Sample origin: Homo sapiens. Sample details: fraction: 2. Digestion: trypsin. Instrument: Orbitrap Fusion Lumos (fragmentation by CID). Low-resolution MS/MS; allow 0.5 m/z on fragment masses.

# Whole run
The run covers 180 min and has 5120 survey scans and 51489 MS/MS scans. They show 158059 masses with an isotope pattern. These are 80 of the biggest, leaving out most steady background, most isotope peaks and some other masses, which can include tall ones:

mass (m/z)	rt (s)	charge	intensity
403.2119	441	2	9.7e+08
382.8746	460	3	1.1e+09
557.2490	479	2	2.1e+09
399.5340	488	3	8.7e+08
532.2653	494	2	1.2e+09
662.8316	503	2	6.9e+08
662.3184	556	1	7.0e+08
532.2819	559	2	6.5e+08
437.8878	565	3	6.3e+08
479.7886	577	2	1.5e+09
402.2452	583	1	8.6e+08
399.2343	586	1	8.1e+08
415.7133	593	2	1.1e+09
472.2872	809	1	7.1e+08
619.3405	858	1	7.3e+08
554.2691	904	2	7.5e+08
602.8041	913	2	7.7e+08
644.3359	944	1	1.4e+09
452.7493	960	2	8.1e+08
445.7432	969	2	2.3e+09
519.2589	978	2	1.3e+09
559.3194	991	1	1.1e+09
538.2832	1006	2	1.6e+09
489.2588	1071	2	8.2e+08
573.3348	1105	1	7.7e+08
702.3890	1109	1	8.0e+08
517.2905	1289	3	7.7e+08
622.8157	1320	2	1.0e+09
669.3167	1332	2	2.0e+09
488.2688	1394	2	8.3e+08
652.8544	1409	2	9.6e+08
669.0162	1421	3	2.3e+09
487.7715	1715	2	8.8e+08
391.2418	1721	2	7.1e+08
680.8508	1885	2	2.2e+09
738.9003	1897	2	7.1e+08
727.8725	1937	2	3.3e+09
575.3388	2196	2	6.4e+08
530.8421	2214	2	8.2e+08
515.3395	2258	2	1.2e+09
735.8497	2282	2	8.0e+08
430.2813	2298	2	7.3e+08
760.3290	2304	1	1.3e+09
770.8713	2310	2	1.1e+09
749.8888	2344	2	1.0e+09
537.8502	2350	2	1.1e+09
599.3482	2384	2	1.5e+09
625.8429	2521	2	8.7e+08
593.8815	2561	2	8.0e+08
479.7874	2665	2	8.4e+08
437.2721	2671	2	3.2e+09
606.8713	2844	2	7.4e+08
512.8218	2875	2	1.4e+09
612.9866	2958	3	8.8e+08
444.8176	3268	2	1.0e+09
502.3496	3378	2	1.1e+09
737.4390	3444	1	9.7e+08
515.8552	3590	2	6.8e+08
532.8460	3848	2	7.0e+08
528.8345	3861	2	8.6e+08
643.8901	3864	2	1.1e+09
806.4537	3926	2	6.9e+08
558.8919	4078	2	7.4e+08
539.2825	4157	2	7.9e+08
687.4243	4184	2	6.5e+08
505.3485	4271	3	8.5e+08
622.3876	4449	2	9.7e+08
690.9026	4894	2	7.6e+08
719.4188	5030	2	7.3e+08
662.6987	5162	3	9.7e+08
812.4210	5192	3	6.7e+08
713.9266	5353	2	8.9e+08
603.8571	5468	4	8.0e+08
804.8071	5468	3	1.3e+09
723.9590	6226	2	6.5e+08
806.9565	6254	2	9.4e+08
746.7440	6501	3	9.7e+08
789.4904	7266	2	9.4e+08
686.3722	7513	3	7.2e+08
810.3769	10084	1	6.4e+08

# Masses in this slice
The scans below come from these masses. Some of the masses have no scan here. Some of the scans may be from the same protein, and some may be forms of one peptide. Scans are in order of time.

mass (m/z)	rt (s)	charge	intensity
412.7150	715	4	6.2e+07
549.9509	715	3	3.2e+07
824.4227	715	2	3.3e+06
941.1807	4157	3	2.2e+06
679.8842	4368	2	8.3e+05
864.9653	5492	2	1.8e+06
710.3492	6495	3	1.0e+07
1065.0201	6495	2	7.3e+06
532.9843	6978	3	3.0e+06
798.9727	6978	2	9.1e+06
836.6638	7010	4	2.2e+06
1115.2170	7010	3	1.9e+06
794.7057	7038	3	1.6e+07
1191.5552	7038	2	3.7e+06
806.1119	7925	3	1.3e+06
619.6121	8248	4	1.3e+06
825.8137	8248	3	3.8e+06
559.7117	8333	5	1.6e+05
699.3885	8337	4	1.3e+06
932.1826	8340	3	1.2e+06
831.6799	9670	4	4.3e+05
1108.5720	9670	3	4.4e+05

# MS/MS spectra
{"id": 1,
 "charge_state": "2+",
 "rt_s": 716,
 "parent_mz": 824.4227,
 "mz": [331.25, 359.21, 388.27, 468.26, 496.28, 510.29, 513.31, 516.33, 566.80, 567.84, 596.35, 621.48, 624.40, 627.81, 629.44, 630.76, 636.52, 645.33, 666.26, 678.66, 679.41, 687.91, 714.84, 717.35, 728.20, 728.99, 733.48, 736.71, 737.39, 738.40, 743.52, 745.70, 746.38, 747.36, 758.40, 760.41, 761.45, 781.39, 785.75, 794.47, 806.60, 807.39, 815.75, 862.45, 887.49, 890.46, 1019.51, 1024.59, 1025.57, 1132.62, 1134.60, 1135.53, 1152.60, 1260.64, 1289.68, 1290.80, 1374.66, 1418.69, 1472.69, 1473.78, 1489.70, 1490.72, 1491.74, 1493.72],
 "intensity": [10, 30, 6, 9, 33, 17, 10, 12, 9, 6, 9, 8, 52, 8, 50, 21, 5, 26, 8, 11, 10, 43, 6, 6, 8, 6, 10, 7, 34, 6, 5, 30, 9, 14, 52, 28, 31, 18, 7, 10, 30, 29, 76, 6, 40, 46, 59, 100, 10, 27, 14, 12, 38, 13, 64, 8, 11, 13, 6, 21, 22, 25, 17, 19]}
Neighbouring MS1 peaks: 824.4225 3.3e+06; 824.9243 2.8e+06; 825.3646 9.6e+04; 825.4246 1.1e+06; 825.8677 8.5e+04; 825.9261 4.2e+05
Peak annotations:
1024.59: y8
815.75: precursor-H2O^2+
1289.68: y10
1019.51: b6
624.40: b3
758.40: y6
629.44: y5
890.46: b5
687.91: b9^2+
887.49: y7
1152.60: y9
737.39: b10^2+
496.28: b2
761.45: b4
359.21: b1
1132.62: b7
645.33: y10^2+
1473.78: b10
510.29: b6^2+
1134.60: y9-H2O
1260.64: b8
1135.53: y9-H2O isotope
516.33: y4
1374.66: b9
733.48: a4
1025.57: y8 isotope
331.25: a1
566.80: b7^2+
596.35: a3
468.26: a2
1290.80: y10 isotope
388.27: y3
862.45: a5
636.52: y10-H2O^2+
743.52: b4-H2O
Ranking:
  (+229.16)-EHQHEEIQNVR | high

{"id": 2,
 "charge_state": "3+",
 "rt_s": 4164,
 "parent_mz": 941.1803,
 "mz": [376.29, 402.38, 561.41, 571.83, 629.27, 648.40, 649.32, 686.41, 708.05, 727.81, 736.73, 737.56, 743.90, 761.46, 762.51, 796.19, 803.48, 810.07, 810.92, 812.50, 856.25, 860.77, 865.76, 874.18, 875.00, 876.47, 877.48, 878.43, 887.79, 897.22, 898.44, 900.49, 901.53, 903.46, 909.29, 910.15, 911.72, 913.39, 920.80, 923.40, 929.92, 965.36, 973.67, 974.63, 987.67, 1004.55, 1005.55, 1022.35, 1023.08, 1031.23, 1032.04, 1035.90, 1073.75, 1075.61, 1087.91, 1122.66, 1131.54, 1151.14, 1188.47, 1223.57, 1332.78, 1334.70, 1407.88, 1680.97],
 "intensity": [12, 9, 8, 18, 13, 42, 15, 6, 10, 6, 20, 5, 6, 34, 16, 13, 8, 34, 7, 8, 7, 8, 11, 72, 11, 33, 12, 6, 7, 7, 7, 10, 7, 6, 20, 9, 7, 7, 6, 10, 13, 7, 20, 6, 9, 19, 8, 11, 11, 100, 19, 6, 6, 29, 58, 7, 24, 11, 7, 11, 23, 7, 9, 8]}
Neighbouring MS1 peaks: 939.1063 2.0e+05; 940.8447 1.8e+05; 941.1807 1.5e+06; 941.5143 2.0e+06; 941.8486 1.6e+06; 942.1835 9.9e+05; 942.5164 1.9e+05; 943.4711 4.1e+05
Peak annotations:
1031.23: b15^2+
874.18: b12^2+
1087.91: b16^2+
648.40: y4
761.46: y5
810.07: b11^2+
876.47: y6
1075.61: y8
1131.54: b17^2+
973.67: b14^2+
736.73: b10^2+
1004.55: y7
571.83: b6^2+
762.51: y5 isotope
649.32: y4 isotope
376.29: y1
877.48: y6 isotope
1223.57: b19^2+
900.49: b4 or b13-H2O^2+
708.05: b9^2+
402.38: b3^2+
1407.88: y11
1005.55: y7 isotope
561.41: y3
803.48: b3
Ranking:
  (+229.16)-SEK(+229.16)PLENGTGFQAQDISGQK(+229.16) | high

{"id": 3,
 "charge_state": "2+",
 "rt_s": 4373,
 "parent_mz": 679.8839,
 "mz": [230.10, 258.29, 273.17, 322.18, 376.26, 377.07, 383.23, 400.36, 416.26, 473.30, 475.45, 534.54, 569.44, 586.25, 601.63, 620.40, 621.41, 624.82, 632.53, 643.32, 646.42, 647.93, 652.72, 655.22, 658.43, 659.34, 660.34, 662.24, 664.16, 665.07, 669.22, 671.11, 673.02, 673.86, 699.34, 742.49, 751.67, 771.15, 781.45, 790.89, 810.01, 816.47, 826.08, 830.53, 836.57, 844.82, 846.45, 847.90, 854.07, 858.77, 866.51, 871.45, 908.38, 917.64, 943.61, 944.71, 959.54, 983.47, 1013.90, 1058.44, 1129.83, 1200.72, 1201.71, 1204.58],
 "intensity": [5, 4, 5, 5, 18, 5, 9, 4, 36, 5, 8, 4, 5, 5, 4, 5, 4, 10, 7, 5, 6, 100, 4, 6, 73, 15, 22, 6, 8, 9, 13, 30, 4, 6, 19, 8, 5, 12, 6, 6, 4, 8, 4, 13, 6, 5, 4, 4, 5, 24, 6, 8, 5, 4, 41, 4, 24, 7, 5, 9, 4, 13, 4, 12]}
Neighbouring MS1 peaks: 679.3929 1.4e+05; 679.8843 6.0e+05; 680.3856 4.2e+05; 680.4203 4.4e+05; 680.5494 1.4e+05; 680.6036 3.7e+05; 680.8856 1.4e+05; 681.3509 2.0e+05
Peak annotations:
943.61: y8
416.26: b2
671.11: precursor-H2O^2+
959.54: b7
660.34: y5
699.34: b5
830.53: y7
383.23: y3-NH3
1058.44: y9
586.25: b4
273.17: a1
643.32: y5-NH3
944.71: y8 isotope
400.36: y3
Ranking:
  (+229.16)-ADIGLPYPQR | high

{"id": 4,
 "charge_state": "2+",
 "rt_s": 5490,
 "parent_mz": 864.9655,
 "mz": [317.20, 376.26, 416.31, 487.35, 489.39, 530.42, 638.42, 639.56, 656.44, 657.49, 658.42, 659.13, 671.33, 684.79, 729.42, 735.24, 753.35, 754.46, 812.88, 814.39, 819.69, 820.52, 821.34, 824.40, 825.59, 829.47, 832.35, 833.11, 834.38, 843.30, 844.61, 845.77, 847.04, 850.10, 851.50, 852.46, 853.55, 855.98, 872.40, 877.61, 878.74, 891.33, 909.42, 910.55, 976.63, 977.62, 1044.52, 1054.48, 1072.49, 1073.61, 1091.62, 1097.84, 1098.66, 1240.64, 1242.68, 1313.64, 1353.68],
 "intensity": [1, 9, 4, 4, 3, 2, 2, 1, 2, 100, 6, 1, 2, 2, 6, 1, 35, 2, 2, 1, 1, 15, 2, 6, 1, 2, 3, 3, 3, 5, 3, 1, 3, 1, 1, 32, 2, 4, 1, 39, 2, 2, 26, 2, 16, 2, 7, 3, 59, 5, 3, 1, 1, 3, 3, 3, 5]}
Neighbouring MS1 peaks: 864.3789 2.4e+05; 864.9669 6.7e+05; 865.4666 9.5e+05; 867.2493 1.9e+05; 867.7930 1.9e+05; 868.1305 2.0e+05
Peak annotations:
657.49: y4
1072.49: b8
877.61: y6
753.35: b5
852.46: b6
909.42: b7
976.63: y7
820.52: y5
376.26: y1
1044.52: a8
658.42: y4 isotope
824.40: a6
1353.68: b11
416.31: b2
487.35: b3
855.98: precursor-H2O^2+
1091.62: y8
1240.64: b10
834.38: b6-H2O
489.39: y2
1054.48: b8-H2O
1313.64: y10
1242.68: y9
878.74: y6 isotope
853.55: b6 isotope
754.46: b5 isotope
977.62: y7 isotope
821.34: y5 isotope
910.55: b7 isotope
317.20: b1
Ranking:
  (+229.16)-SVAC(+47.98)DVGYPALK(+229.16) | fairly high

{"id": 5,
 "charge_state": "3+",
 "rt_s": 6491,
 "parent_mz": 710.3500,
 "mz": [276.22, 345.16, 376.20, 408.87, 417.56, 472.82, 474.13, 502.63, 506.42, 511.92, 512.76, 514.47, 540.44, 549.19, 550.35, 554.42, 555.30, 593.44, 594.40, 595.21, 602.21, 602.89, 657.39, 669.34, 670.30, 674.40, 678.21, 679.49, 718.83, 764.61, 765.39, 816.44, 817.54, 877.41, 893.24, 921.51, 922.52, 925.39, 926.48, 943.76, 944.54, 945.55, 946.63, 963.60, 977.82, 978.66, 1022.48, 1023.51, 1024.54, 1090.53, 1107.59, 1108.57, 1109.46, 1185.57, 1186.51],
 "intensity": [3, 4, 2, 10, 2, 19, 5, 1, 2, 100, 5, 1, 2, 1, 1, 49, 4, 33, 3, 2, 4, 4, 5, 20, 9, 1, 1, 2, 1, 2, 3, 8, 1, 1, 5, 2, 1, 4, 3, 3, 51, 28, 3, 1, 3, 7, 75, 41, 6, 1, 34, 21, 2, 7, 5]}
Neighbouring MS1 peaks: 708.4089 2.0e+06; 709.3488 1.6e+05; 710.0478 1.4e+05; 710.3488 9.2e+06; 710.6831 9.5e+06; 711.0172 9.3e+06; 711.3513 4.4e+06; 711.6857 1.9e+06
Peak annotations:
511.92: y8^2+
1022.48: y8
944.54: b5
554.42: b6^2+
1023.51: y8 isotope
1107.59: b6
593.44: y9^2+
945.55: b5 isotope
1108.57: b6 isotope
669.34: b3
472.82: b5^2+
408.87: b4^2+
670.30: b3 isotope
816.44: b4
1185.57: y9
1186.51: y9 isotope
474.13: y4
657.39: y10^2+
602.21: y5
602.89: b7^2+
925.39: y7
345.16: y3
765.39: y6
921.51: b12^2+
506.42: b2
817.54: b4 isotope
Ranking:
  (+229.16)-LYYFQYPC(+57.02)YQEGLR | high

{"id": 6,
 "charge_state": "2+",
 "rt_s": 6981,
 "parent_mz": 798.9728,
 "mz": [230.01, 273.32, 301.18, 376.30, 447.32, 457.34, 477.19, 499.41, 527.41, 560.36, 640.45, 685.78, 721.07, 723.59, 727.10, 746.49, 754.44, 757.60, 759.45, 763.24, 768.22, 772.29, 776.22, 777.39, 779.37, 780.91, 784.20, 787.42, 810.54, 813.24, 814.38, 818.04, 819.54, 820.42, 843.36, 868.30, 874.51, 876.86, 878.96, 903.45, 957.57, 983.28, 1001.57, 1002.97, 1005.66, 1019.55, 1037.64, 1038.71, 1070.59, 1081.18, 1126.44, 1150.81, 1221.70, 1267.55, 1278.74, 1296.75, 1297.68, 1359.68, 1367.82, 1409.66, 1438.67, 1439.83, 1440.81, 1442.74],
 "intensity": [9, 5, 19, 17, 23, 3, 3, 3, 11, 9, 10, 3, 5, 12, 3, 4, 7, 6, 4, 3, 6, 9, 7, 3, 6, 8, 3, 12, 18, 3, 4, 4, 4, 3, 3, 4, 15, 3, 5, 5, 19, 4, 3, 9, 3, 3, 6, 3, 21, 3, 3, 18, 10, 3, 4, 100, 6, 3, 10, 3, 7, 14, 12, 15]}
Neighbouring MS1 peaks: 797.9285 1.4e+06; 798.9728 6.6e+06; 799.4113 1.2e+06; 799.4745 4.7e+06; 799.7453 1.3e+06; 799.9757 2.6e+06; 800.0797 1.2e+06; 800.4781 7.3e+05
Peak annotations:
1296.75: y9
447.32: y2
1070.59: y7
301.18: b1
957.57: y6
1150.81: b8
810.54: y5
376.30: y1
874.51: b6
787.42: b5
723.59: y4
527.41: b3
640.45: b4
1221.70: b9
560.36: y3
1037.64: b7
1297.68: y9 isotope
273.32: a1
759.45: a5
1278.74: y9-H2O
1019.55: b7-H2O
499.41: a3
1038.71: b7 isotope
Ranking:
  (+229.16)-APELFSYIAK(+229.16) | high

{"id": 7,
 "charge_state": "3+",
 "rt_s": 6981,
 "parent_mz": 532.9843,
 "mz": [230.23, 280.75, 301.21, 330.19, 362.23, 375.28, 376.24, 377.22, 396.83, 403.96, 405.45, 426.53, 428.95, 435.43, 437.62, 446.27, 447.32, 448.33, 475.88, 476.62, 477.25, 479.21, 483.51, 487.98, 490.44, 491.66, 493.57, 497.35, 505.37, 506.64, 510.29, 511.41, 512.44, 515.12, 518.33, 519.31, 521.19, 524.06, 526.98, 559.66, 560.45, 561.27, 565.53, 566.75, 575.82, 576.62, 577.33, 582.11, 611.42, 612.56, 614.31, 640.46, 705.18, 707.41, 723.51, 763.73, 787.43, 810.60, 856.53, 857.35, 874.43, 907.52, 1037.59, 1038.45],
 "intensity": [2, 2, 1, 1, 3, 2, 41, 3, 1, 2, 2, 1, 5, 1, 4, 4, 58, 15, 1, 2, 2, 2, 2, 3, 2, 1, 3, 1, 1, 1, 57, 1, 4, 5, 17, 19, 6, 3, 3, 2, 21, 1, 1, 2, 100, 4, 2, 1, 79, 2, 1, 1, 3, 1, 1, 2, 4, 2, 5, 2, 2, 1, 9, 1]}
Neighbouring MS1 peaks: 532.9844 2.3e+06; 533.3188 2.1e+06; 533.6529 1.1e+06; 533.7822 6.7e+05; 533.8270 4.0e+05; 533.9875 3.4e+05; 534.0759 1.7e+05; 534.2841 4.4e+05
The same neutral mass as scan 6, at another charge and at about the same time. Shared peaks include scan 6's b5, b7, y1, y2 and y3.
Peak annotations:
575.82: b8^2+
611.42: b9^2+
447.32: y2
510.29: b7-H2O^2+
376.24: y1
560.45: y3
519.31: b7^2+
448.33: y2 isotope
1037.59: b7
856.53: b6-H2O
787.43: b5
362.23: y4^2+
377.22: y1 isotope
280.75: y3^2+
479.21: y6^2+
857.35: b6-H2O isotope
561.27: y3 isotope
1038.45: b7 isotope
Ranking:
  (+229.16)-APELFSYIAK(+229.16) | high

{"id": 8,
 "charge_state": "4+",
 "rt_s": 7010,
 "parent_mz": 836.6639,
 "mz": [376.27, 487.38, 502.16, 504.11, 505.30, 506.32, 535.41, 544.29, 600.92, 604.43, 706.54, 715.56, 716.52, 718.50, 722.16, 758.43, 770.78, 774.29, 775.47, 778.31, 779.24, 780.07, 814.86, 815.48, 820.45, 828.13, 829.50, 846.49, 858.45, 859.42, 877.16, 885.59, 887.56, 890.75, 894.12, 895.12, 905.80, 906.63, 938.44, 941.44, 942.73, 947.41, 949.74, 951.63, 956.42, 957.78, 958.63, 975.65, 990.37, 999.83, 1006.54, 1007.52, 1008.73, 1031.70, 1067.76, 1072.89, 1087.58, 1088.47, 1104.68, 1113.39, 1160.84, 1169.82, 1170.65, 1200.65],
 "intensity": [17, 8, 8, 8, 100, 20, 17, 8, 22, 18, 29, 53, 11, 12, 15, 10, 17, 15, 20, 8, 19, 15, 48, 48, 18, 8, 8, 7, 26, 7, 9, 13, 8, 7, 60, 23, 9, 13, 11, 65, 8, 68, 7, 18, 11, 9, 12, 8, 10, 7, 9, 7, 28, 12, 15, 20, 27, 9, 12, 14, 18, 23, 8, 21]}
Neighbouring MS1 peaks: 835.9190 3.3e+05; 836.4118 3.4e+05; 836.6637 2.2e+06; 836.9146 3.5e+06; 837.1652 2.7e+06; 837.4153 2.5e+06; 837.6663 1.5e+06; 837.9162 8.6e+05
Peak annotations:
505.30: y2
894.12: y13^2+
715.56: b11^2+ or b4
814.86: b13^2+
1008.73: y15^2+
1087.58: b8
858.45: y12^2+
1169.82: b18^2+
1200.65: b9
775.47: y5
506.32: y2 isotope
604.43: y3
951.63: b15^2+
376.27: y1
1113.39: b17^2+
718.50: y4
1031.70: b16^2+
758.43: y5-NH3
1088.47: b8 isotope
1006.54: y7
887.56: b6
487.38: y2-H2O
778.31: y11^2+
829.50: y6-NH3
942.73: b15-H2O^2+
846.49: y6
1007.52: y7 isotope
Ranking:
  (+229.16)-LENEGDSLLQTQAC(+57.02)LC(+57.02)YIC(+57.02)AGNVEK(+229.16) | high

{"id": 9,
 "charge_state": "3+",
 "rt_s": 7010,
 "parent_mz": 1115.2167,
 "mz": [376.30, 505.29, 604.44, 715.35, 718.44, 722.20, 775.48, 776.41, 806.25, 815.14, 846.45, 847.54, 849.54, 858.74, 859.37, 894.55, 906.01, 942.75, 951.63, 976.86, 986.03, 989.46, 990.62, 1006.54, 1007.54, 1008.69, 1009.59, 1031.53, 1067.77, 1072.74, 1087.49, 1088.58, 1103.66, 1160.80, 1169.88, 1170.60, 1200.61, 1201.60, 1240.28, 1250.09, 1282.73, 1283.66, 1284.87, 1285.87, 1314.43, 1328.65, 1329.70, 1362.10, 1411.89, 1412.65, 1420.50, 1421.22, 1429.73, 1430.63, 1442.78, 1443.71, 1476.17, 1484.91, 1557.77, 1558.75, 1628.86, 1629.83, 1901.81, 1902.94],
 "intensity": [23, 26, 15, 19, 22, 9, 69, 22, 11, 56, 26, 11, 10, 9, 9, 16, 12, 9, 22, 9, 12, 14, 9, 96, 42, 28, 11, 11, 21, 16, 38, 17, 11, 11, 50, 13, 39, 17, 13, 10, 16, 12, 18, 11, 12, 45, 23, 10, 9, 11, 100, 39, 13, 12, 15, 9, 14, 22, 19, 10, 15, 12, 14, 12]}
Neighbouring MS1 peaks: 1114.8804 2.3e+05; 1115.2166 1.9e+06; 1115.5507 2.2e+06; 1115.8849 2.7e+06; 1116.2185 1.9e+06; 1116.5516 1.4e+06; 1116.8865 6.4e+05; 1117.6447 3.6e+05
Same neutral mass as scan 8, in a different charge state and at about the same time. Shared peaks include that scan's y1, y2, y3, y4, y5, y6, y7 and y12^2+.
Peak annotations:
1420.50: b23^2+
1006.54: y7
775.48: y5
815.14: b13^2+
1169.88: b18^2+
1328.65: b10
1007.54: y7 isotope
1200.61: b9
1087.49: b8
846.45: y6
505.29: y2
1329.70: b10 isotope
376.30: y1
776.41: y5 isotope
951.63: b15^2+
1484.91: b24^2+
718.44: y4
1557.77: b12
715.35: b4
1201.60: b9 isotope
1088.58: b8 isotope
1282.73: y9
1072.74: y16^2+
1628.86: b13
1442.78: y10
604.44: y3
989.46: y7-NH3
1901.81: b15
1429.73: b11
1283.66: y9 isotope
1902.94: b15 isotope
1629.83: b13 isotope
1430.63: b11 isotope
1031.53: b16^2+
1412.65: b11-NH3
847.54: y6 isotope
1558.75: b12 isotope
849.54: y12-H2O^2+
858.74: y12^2+
859.37: a6
1443.71: y10 isotope
990.62: y7-NH3 isotope
Ranking:
  (+229.16)-LENEGDSLLQTQAC(+57.02)LC(+57.02)YIC(+57.02)AGNVEK(+229.16) | high

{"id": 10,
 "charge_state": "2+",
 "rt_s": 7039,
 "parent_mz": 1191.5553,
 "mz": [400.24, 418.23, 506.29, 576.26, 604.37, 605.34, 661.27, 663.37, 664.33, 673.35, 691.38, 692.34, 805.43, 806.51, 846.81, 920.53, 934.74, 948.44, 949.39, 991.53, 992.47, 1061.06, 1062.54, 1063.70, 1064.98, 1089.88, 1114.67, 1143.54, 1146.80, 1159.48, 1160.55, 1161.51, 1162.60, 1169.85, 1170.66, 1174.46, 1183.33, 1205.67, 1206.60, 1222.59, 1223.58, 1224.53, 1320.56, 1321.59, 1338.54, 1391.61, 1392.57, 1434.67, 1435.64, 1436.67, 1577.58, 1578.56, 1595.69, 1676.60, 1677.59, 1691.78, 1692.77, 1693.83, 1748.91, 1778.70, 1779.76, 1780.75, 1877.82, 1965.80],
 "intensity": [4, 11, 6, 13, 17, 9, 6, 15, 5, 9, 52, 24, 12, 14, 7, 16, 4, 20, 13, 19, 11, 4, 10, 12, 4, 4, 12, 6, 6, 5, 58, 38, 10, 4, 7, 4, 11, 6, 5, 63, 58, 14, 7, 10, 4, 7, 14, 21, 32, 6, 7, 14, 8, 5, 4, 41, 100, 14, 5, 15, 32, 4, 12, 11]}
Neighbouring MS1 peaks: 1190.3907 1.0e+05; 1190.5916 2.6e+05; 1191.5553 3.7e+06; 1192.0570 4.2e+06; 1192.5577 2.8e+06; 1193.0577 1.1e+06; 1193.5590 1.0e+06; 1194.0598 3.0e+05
Peak annotations:
1222.59: y11
1223.58: y11 isotope
1160.55: b8
691.38: b4
1691.78: y15
1161.51: b8 isotope
692.34: b4 isotope
1434.67: y13
948.44: b6
991.53: y9
604.37: b3
920.53: a6
1778.70: y16
663.37: a4
576.26: a3
949.39: b6 isotope
805.43: y7
1183.33: precursor-NH3^2+
992.47: y9 isotope
418.23: b2
1062.54: y10
605.34: b3 isotope
673.35: b4-H2O
1391.61: b10
1143.54: b8-NH3
506.29: y4
1205.67: y11-NH3
1676.60: b13
1206.60: y11-NH3 isotope
1677.59: b13 isotope
400.24: b2-H2O
Ranking:
  (+229.16)-TSWSPC(+57.02)PDC(+57.02)AGEVAEFLAR | high

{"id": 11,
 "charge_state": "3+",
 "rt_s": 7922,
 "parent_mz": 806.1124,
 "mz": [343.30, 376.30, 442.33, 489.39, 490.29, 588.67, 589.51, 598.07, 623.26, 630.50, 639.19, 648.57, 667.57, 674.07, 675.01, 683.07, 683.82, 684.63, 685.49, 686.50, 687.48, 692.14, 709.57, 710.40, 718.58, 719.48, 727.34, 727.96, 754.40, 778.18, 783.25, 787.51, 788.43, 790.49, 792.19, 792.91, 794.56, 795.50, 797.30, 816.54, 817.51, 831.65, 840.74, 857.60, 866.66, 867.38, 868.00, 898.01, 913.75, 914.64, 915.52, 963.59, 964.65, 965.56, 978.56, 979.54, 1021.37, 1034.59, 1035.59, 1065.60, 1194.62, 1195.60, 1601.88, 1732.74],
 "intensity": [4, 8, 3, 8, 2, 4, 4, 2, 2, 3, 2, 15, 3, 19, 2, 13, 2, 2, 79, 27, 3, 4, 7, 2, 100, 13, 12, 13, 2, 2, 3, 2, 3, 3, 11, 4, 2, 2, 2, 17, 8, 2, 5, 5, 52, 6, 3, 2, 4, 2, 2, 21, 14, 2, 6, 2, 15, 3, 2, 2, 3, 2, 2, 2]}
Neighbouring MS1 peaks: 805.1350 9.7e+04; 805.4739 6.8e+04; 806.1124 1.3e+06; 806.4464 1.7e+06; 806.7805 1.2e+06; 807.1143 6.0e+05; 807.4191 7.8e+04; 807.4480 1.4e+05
Peak annotations:
718.58: b12-H2O^2+
685.49: y4
866.66: b14^2+
686.50: y4 isotope
963.59: y6
816.54: y5
648.57: b10^2+
1021.37: b17^2+
683.07: b11-H2O^2+
727.34: b12^2+
792.19: b13-H2O^2+
489.39: y2
817.51: y5 isotope
376.30: y1
978.56: b7
857.60: b14-H2O^2+
343.30: b1
442.33: b2
1034.59: y7
1194.62: b9
630.50: b4
979.54: b7 isotope
1195.60: b9 isotope
490.29: y2 isotope
1035.59: y7 isotope
1065.60: b8
Ranking:
  (+229.16)-IVSTSNFSETSAFMPVLK(+229.16) | high

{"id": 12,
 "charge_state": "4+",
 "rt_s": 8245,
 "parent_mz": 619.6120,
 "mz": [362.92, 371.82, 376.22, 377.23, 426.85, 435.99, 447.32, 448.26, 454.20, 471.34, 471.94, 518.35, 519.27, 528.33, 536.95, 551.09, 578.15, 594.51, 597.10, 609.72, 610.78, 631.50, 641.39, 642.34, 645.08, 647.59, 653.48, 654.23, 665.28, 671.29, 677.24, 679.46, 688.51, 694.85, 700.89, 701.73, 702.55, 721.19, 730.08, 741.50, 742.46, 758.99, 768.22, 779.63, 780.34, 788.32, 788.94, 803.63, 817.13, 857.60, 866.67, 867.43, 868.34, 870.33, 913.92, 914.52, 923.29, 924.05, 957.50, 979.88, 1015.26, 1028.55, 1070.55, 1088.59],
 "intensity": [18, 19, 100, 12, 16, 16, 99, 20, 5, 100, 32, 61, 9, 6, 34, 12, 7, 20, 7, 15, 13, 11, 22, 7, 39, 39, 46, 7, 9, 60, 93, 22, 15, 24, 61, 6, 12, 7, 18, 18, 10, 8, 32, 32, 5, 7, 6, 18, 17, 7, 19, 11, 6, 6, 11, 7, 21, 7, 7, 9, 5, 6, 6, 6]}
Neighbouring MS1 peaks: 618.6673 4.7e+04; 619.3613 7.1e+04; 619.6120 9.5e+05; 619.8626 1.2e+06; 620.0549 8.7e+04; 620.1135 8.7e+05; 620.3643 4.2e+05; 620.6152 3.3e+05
Peak annotations:
376.22: y1
447.32: y2
518.35: y3
645.08: y11^2+ or b10^2+
779.63: b13-H2O^2+
768.22: y13^2+
641.39: b4
679.46: b11-H2O^2+
923.29: b16^2+
448.26: y2 isotope
594.51: y10^2+ or b9^2+
866.67: b15^2+
730.08: b12-H2O^2+
803.63: y14^2+
817.13: b14^2+
688.51: b11^2+
377.23: y1 isotope
702.55: y12^2+
551.09: y9^2+
631.50: y4
979.88: b17^2+
519.27: y3 isotope
788.32: b13^2+
642.34: b4 isotope
857.60: b15-H2O^2+
870.33: b6
528.33: b3
1015.26: b18^2+
Ranking:
  (+229.16)-AVQLTQAMDTSTVGVLLAAK(+229.16) | high

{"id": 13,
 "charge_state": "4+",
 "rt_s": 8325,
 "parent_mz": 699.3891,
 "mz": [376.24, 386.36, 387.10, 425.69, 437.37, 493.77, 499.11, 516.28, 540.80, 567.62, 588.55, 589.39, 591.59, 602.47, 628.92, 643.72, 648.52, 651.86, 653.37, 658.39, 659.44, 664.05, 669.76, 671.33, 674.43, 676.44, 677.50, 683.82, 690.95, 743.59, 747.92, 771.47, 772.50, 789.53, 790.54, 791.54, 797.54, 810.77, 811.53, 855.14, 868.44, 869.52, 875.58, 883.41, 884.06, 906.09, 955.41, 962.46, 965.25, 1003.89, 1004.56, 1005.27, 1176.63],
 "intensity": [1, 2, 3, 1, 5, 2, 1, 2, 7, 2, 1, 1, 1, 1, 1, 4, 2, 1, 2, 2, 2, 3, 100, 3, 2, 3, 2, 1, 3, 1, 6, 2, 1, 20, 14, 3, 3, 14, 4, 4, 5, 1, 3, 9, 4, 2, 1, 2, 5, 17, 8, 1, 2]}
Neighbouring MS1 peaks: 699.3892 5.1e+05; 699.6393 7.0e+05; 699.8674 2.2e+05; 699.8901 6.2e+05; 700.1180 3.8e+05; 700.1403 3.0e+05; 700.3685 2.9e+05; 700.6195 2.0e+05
Peak annotations:
669.76: y15^3+
789.53: b5
1003.89: y15^2+
810.77: y12^2+
883.41: y5
540.80: y12^3+
676.44: b4
658.39: b4-H2O
677.50: b4 isotope
Ranking:
  (+229.16)-VIFSIPC(+57.02)EPNLDALIQNQHK(+229.16) | high

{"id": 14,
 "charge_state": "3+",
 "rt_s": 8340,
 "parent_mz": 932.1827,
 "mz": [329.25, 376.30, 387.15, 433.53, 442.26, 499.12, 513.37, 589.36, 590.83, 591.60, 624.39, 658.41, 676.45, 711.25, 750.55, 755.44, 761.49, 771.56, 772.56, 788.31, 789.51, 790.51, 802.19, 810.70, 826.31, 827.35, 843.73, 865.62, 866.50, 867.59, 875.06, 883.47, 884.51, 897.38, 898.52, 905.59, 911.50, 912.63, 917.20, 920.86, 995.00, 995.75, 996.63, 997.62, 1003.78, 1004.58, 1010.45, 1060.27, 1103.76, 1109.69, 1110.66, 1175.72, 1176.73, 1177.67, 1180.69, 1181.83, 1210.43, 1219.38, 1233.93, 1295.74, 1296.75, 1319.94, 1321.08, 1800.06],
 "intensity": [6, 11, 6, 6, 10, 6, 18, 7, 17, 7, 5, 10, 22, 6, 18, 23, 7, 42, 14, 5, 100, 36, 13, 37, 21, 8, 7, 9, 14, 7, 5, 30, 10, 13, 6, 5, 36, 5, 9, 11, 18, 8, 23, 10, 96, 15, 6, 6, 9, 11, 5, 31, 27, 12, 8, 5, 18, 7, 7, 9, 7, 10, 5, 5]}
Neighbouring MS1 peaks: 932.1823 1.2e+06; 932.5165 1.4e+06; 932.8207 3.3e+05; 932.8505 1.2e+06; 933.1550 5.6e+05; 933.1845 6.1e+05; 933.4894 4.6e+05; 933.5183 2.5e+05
Same neutral mass as scan 13, in a different charge state and at about the same time. Recurring here: scan 13's b4, b5, y5, y12^2+ and y15^2+.
Peak annotations:
789.51: b5
1003.78: y15^2+
771.56: b5-H2O
810.70: y12^2+
790.51: b5 isotope
1175.72: b8
883.47: y5
1176.73: b8 isotope
755.44: y4
996.63: y6
676.45: b4
995.00: y15-NH3^2+ or y15-H2O^2+
513.37: y2
1210.43: b19^2+
750.55: b11^2+
590.83: y8^2+
772.56: b5-H2O isotope
1109.69: y7
376.30: y1
884.51: y5 isotope
997.62: y6 isotope
442.26: b2 or y5^2+
658.41: b4-H2O
1103.76: y17^2+
1295.74: y9
1180.69: y8
1233.93: y19^2+
1296.75: y9 isotope
589.36: b3
761.49: a5
843.73: b13^2+
1060.27: y16^2+
329.25: b1
1181.83: y8 isotope
875.06: y13^2+
1110.66: y7 isotope
624.39: y3-NH3
Ranking:
  (+229.16)-VIFSIPC(+57.02)EPNLDALIQNQHK(+229.16) | high

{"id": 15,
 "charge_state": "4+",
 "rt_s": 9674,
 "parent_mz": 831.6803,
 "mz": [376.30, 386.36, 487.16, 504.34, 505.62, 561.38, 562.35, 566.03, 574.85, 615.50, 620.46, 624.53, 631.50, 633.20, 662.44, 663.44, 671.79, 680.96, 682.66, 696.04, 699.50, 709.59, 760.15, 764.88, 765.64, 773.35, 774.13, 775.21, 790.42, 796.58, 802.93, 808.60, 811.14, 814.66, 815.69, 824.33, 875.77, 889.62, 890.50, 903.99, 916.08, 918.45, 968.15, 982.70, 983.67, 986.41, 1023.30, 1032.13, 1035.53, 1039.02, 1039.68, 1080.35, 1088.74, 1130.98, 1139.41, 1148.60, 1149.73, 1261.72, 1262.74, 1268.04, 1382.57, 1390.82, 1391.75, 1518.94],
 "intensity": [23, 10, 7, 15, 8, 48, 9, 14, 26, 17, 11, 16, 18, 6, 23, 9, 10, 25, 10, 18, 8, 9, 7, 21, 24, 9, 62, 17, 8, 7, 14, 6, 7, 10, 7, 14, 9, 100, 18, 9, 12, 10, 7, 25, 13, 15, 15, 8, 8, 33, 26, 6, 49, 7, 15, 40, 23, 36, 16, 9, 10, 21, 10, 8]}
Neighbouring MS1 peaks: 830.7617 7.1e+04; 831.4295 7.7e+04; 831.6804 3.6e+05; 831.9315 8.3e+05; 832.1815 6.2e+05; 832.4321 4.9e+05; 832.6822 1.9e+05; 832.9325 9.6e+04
Peak annotations:
889.62: b15^2+
774.13: y12^2+
1088.74: y17^2+ or b19^2+
561.38: y3
1148.60: y8 or b10
1261.72: b11
1039.02: b18^2+
574.85: b10^2+ or y8^2+
982.70: b17^2+
680.96: y10^2+
376.30: y1
662.44: y4
1390.82: b12
631.50: b11^2+
696.04: b12^2+
624.53: y9^2+
1262.74: b11 isotope
1139.41: b20^2+
504.34: y2
824.33: b14^2+
1382.57: b24^2+
918.45: y6 or b16^2+
1391.75: b12 isotope
562.35: y3 isotope
663.44: y4 isotope
790.42: y5
1518.94: b13
1035.53: b9
699.50: b6
1032.13: y16^2+
760.15: b13^2+
Ranking:
  (+42.01)-ATIEEIAHQIIEQQMGEIVTEQQTGQK(+229.16) | high

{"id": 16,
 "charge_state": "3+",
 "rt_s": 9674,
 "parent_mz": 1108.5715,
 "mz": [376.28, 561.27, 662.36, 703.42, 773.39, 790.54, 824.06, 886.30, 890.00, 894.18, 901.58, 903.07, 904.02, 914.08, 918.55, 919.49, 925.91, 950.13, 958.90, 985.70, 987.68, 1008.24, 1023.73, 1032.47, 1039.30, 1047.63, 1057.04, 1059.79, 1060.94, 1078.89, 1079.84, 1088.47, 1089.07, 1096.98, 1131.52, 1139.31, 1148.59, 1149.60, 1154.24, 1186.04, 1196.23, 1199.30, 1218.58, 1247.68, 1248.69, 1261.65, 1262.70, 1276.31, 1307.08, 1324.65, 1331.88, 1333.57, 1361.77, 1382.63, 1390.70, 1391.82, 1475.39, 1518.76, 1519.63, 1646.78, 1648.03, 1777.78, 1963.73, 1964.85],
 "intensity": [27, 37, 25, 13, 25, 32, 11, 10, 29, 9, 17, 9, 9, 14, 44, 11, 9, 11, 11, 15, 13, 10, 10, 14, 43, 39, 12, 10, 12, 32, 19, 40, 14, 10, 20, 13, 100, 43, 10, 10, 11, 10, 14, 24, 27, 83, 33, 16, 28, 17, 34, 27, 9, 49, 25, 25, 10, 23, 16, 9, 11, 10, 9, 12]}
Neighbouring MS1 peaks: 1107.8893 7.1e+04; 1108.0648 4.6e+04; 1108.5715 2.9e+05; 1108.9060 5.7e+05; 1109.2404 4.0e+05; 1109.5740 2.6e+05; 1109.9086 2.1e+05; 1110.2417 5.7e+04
Same neutral mass as scan 15, in a different charge state and at about the same time. Shared peaks include that scan's b18^2+, b20^2+, b24^2+, y1, y3, y4, y5 and y16^2+.
Peak annotations:
1148.59: y8 or b10
1261.65: b11
1382.63: b24^2+
918.55: y6
1039.30: b18^2+
1088.47: y17^2+ or b19^2+
1047.63: y7
561.27: y3
1331.88: b23^2+
1262.70: b11 isotope
790.54: y5
376.28: y1
773.39: y5-NH3
662.36: y4
1391.82: b12 isotope
1390.70: b12
1247.68: y9
1518.76: b13
1131.52: b10-NH3 or y8-NH3
901.58: y6-NH3
1519.63: b13 isotope
1032.47: y16^2+
1139.31: b20^2+
824.06: b14^2+
919.49: y6 isotope
1777.78: b15
1646.78: b14
Ranking:
  (+42.01)-ATIEEIAHQIIEQQMGEIVTEQQTGQK(+229.16) | high

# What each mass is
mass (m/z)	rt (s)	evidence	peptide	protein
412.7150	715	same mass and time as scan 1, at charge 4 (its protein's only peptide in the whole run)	(+229.16)-EHQHEEIQNVR	ATL3 (rests on one peptide)
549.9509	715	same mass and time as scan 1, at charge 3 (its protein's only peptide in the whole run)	(+229.16)-EHQHEEIQNVR	ATL3 (rests on one peptide)
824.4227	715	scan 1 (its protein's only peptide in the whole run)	(+229.16)-EHQHEEIQNVR	ATL3 (rests on one peptide)
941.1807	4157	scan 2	(+229.16)-SEK(+229.16)PLENGTGFQAQDISGQK(+229.16)	RANBP2
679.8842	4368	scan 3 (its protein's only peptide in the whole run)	(+229.16)-ADIGLPYPQR	ZZZ3 (rests on one peptide)
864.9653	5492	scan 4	(+229.16)-SVAC(+47.98)DVGYPALK(+229.16)	ITGA2
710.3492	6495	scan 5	(+229.16)-LYYFQYPC(+57.02)YQEGLR	APOBEC3C
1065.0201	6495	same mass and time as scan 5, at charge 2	(+229.16)-LYYFQYPC(+57.02)YQEGLR	APOBEC3C
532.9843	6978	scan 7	(+229.16)-APELFSYIAK(+229.16)	XRN1
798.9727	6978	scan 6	(+229.16)-APELFSYIAK(+229.16)	XRN1
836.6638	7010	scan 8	(+229.16)-LENEGDSLLQTQAC(+57.02)LC(+57.02)YIC(+57.02)AGNVEK(+229.16)	SEC31A
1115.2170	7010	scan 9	(+229.16)-LENEGDSLLQTQAC(+57.02)LC(+57.02)YIC(+57.02)AGNVEK(+229.16)	SEC31A
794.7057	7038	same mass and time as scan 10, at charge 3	(+229.16)-TSWSPC(+57.02)PDC(+57.02)AGEVAEFLAR	APOBEC3C
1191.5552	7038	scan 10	(+229.16)-TSWSPC(+57.02)PDC(+57.02)AGEVAEFLAR	APOBEC3C
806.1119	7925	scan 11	(+229.16)-IVSTSNFSETSAFMPVLK(+229.16)	SEC31A
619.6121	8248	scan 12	(+229.16)-AVQLTQAMDTSTVGVLLAAK(+229.16)	SEC31A
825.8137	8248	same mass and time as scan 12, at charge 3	(+229.16)-AVQLTQAMDTSTVGVLLAAK(+229.16)	SEC31A
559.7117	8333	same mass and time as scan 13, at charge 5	(+229.16)-VIFSIPC(+57.02)EPNLDALIQNQHK(+229.16)	XRN1
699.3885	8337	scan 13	(+229.16)-VIFSIPC(+57.02)EPNLDALIQNQHK(+229.16)	XRN1
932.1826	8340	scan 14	(+229.16)-VIFSIPC(+57.02)EPNLDALIQNQHK(+229.16)	XRN1
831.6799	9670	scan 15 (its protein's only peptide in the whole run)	(+42.01)-ATIEEIAHQIIEQQMGEIVTEQQTGQK(+229.16)	NR2C1 (rests on one peptide)
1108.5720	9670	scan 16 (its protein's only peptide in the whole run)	(+42.01)-ATIEEIAHQIIEQQMGEIVTEQQTGQK(+229.16)	NR2C1 (rests on one peptide)

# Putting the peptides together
- Scans 5 and 10: 2 peptides of DNA dC->dU-editing enzyme APOBEC-3C (APOBEC3C, Q9NRW3). These scans cover residues 92-110 and 123-136 of its 190 residues.
- Scans 6, 7, 13 and 14: 2 peptides of 5'-3' exoribonuclease 1 (XRN1, Q8IZH2). These scans cover residues 887-906 and 994-1003 of its 1706 residues.
- Scans 8, 9, 11 and 12: 3 peptides of Protein transport protein Sec31A (SEC31A, O94979). These scans cover residues 676-700, 730-749 and 1192-1209 of its 1220 residues.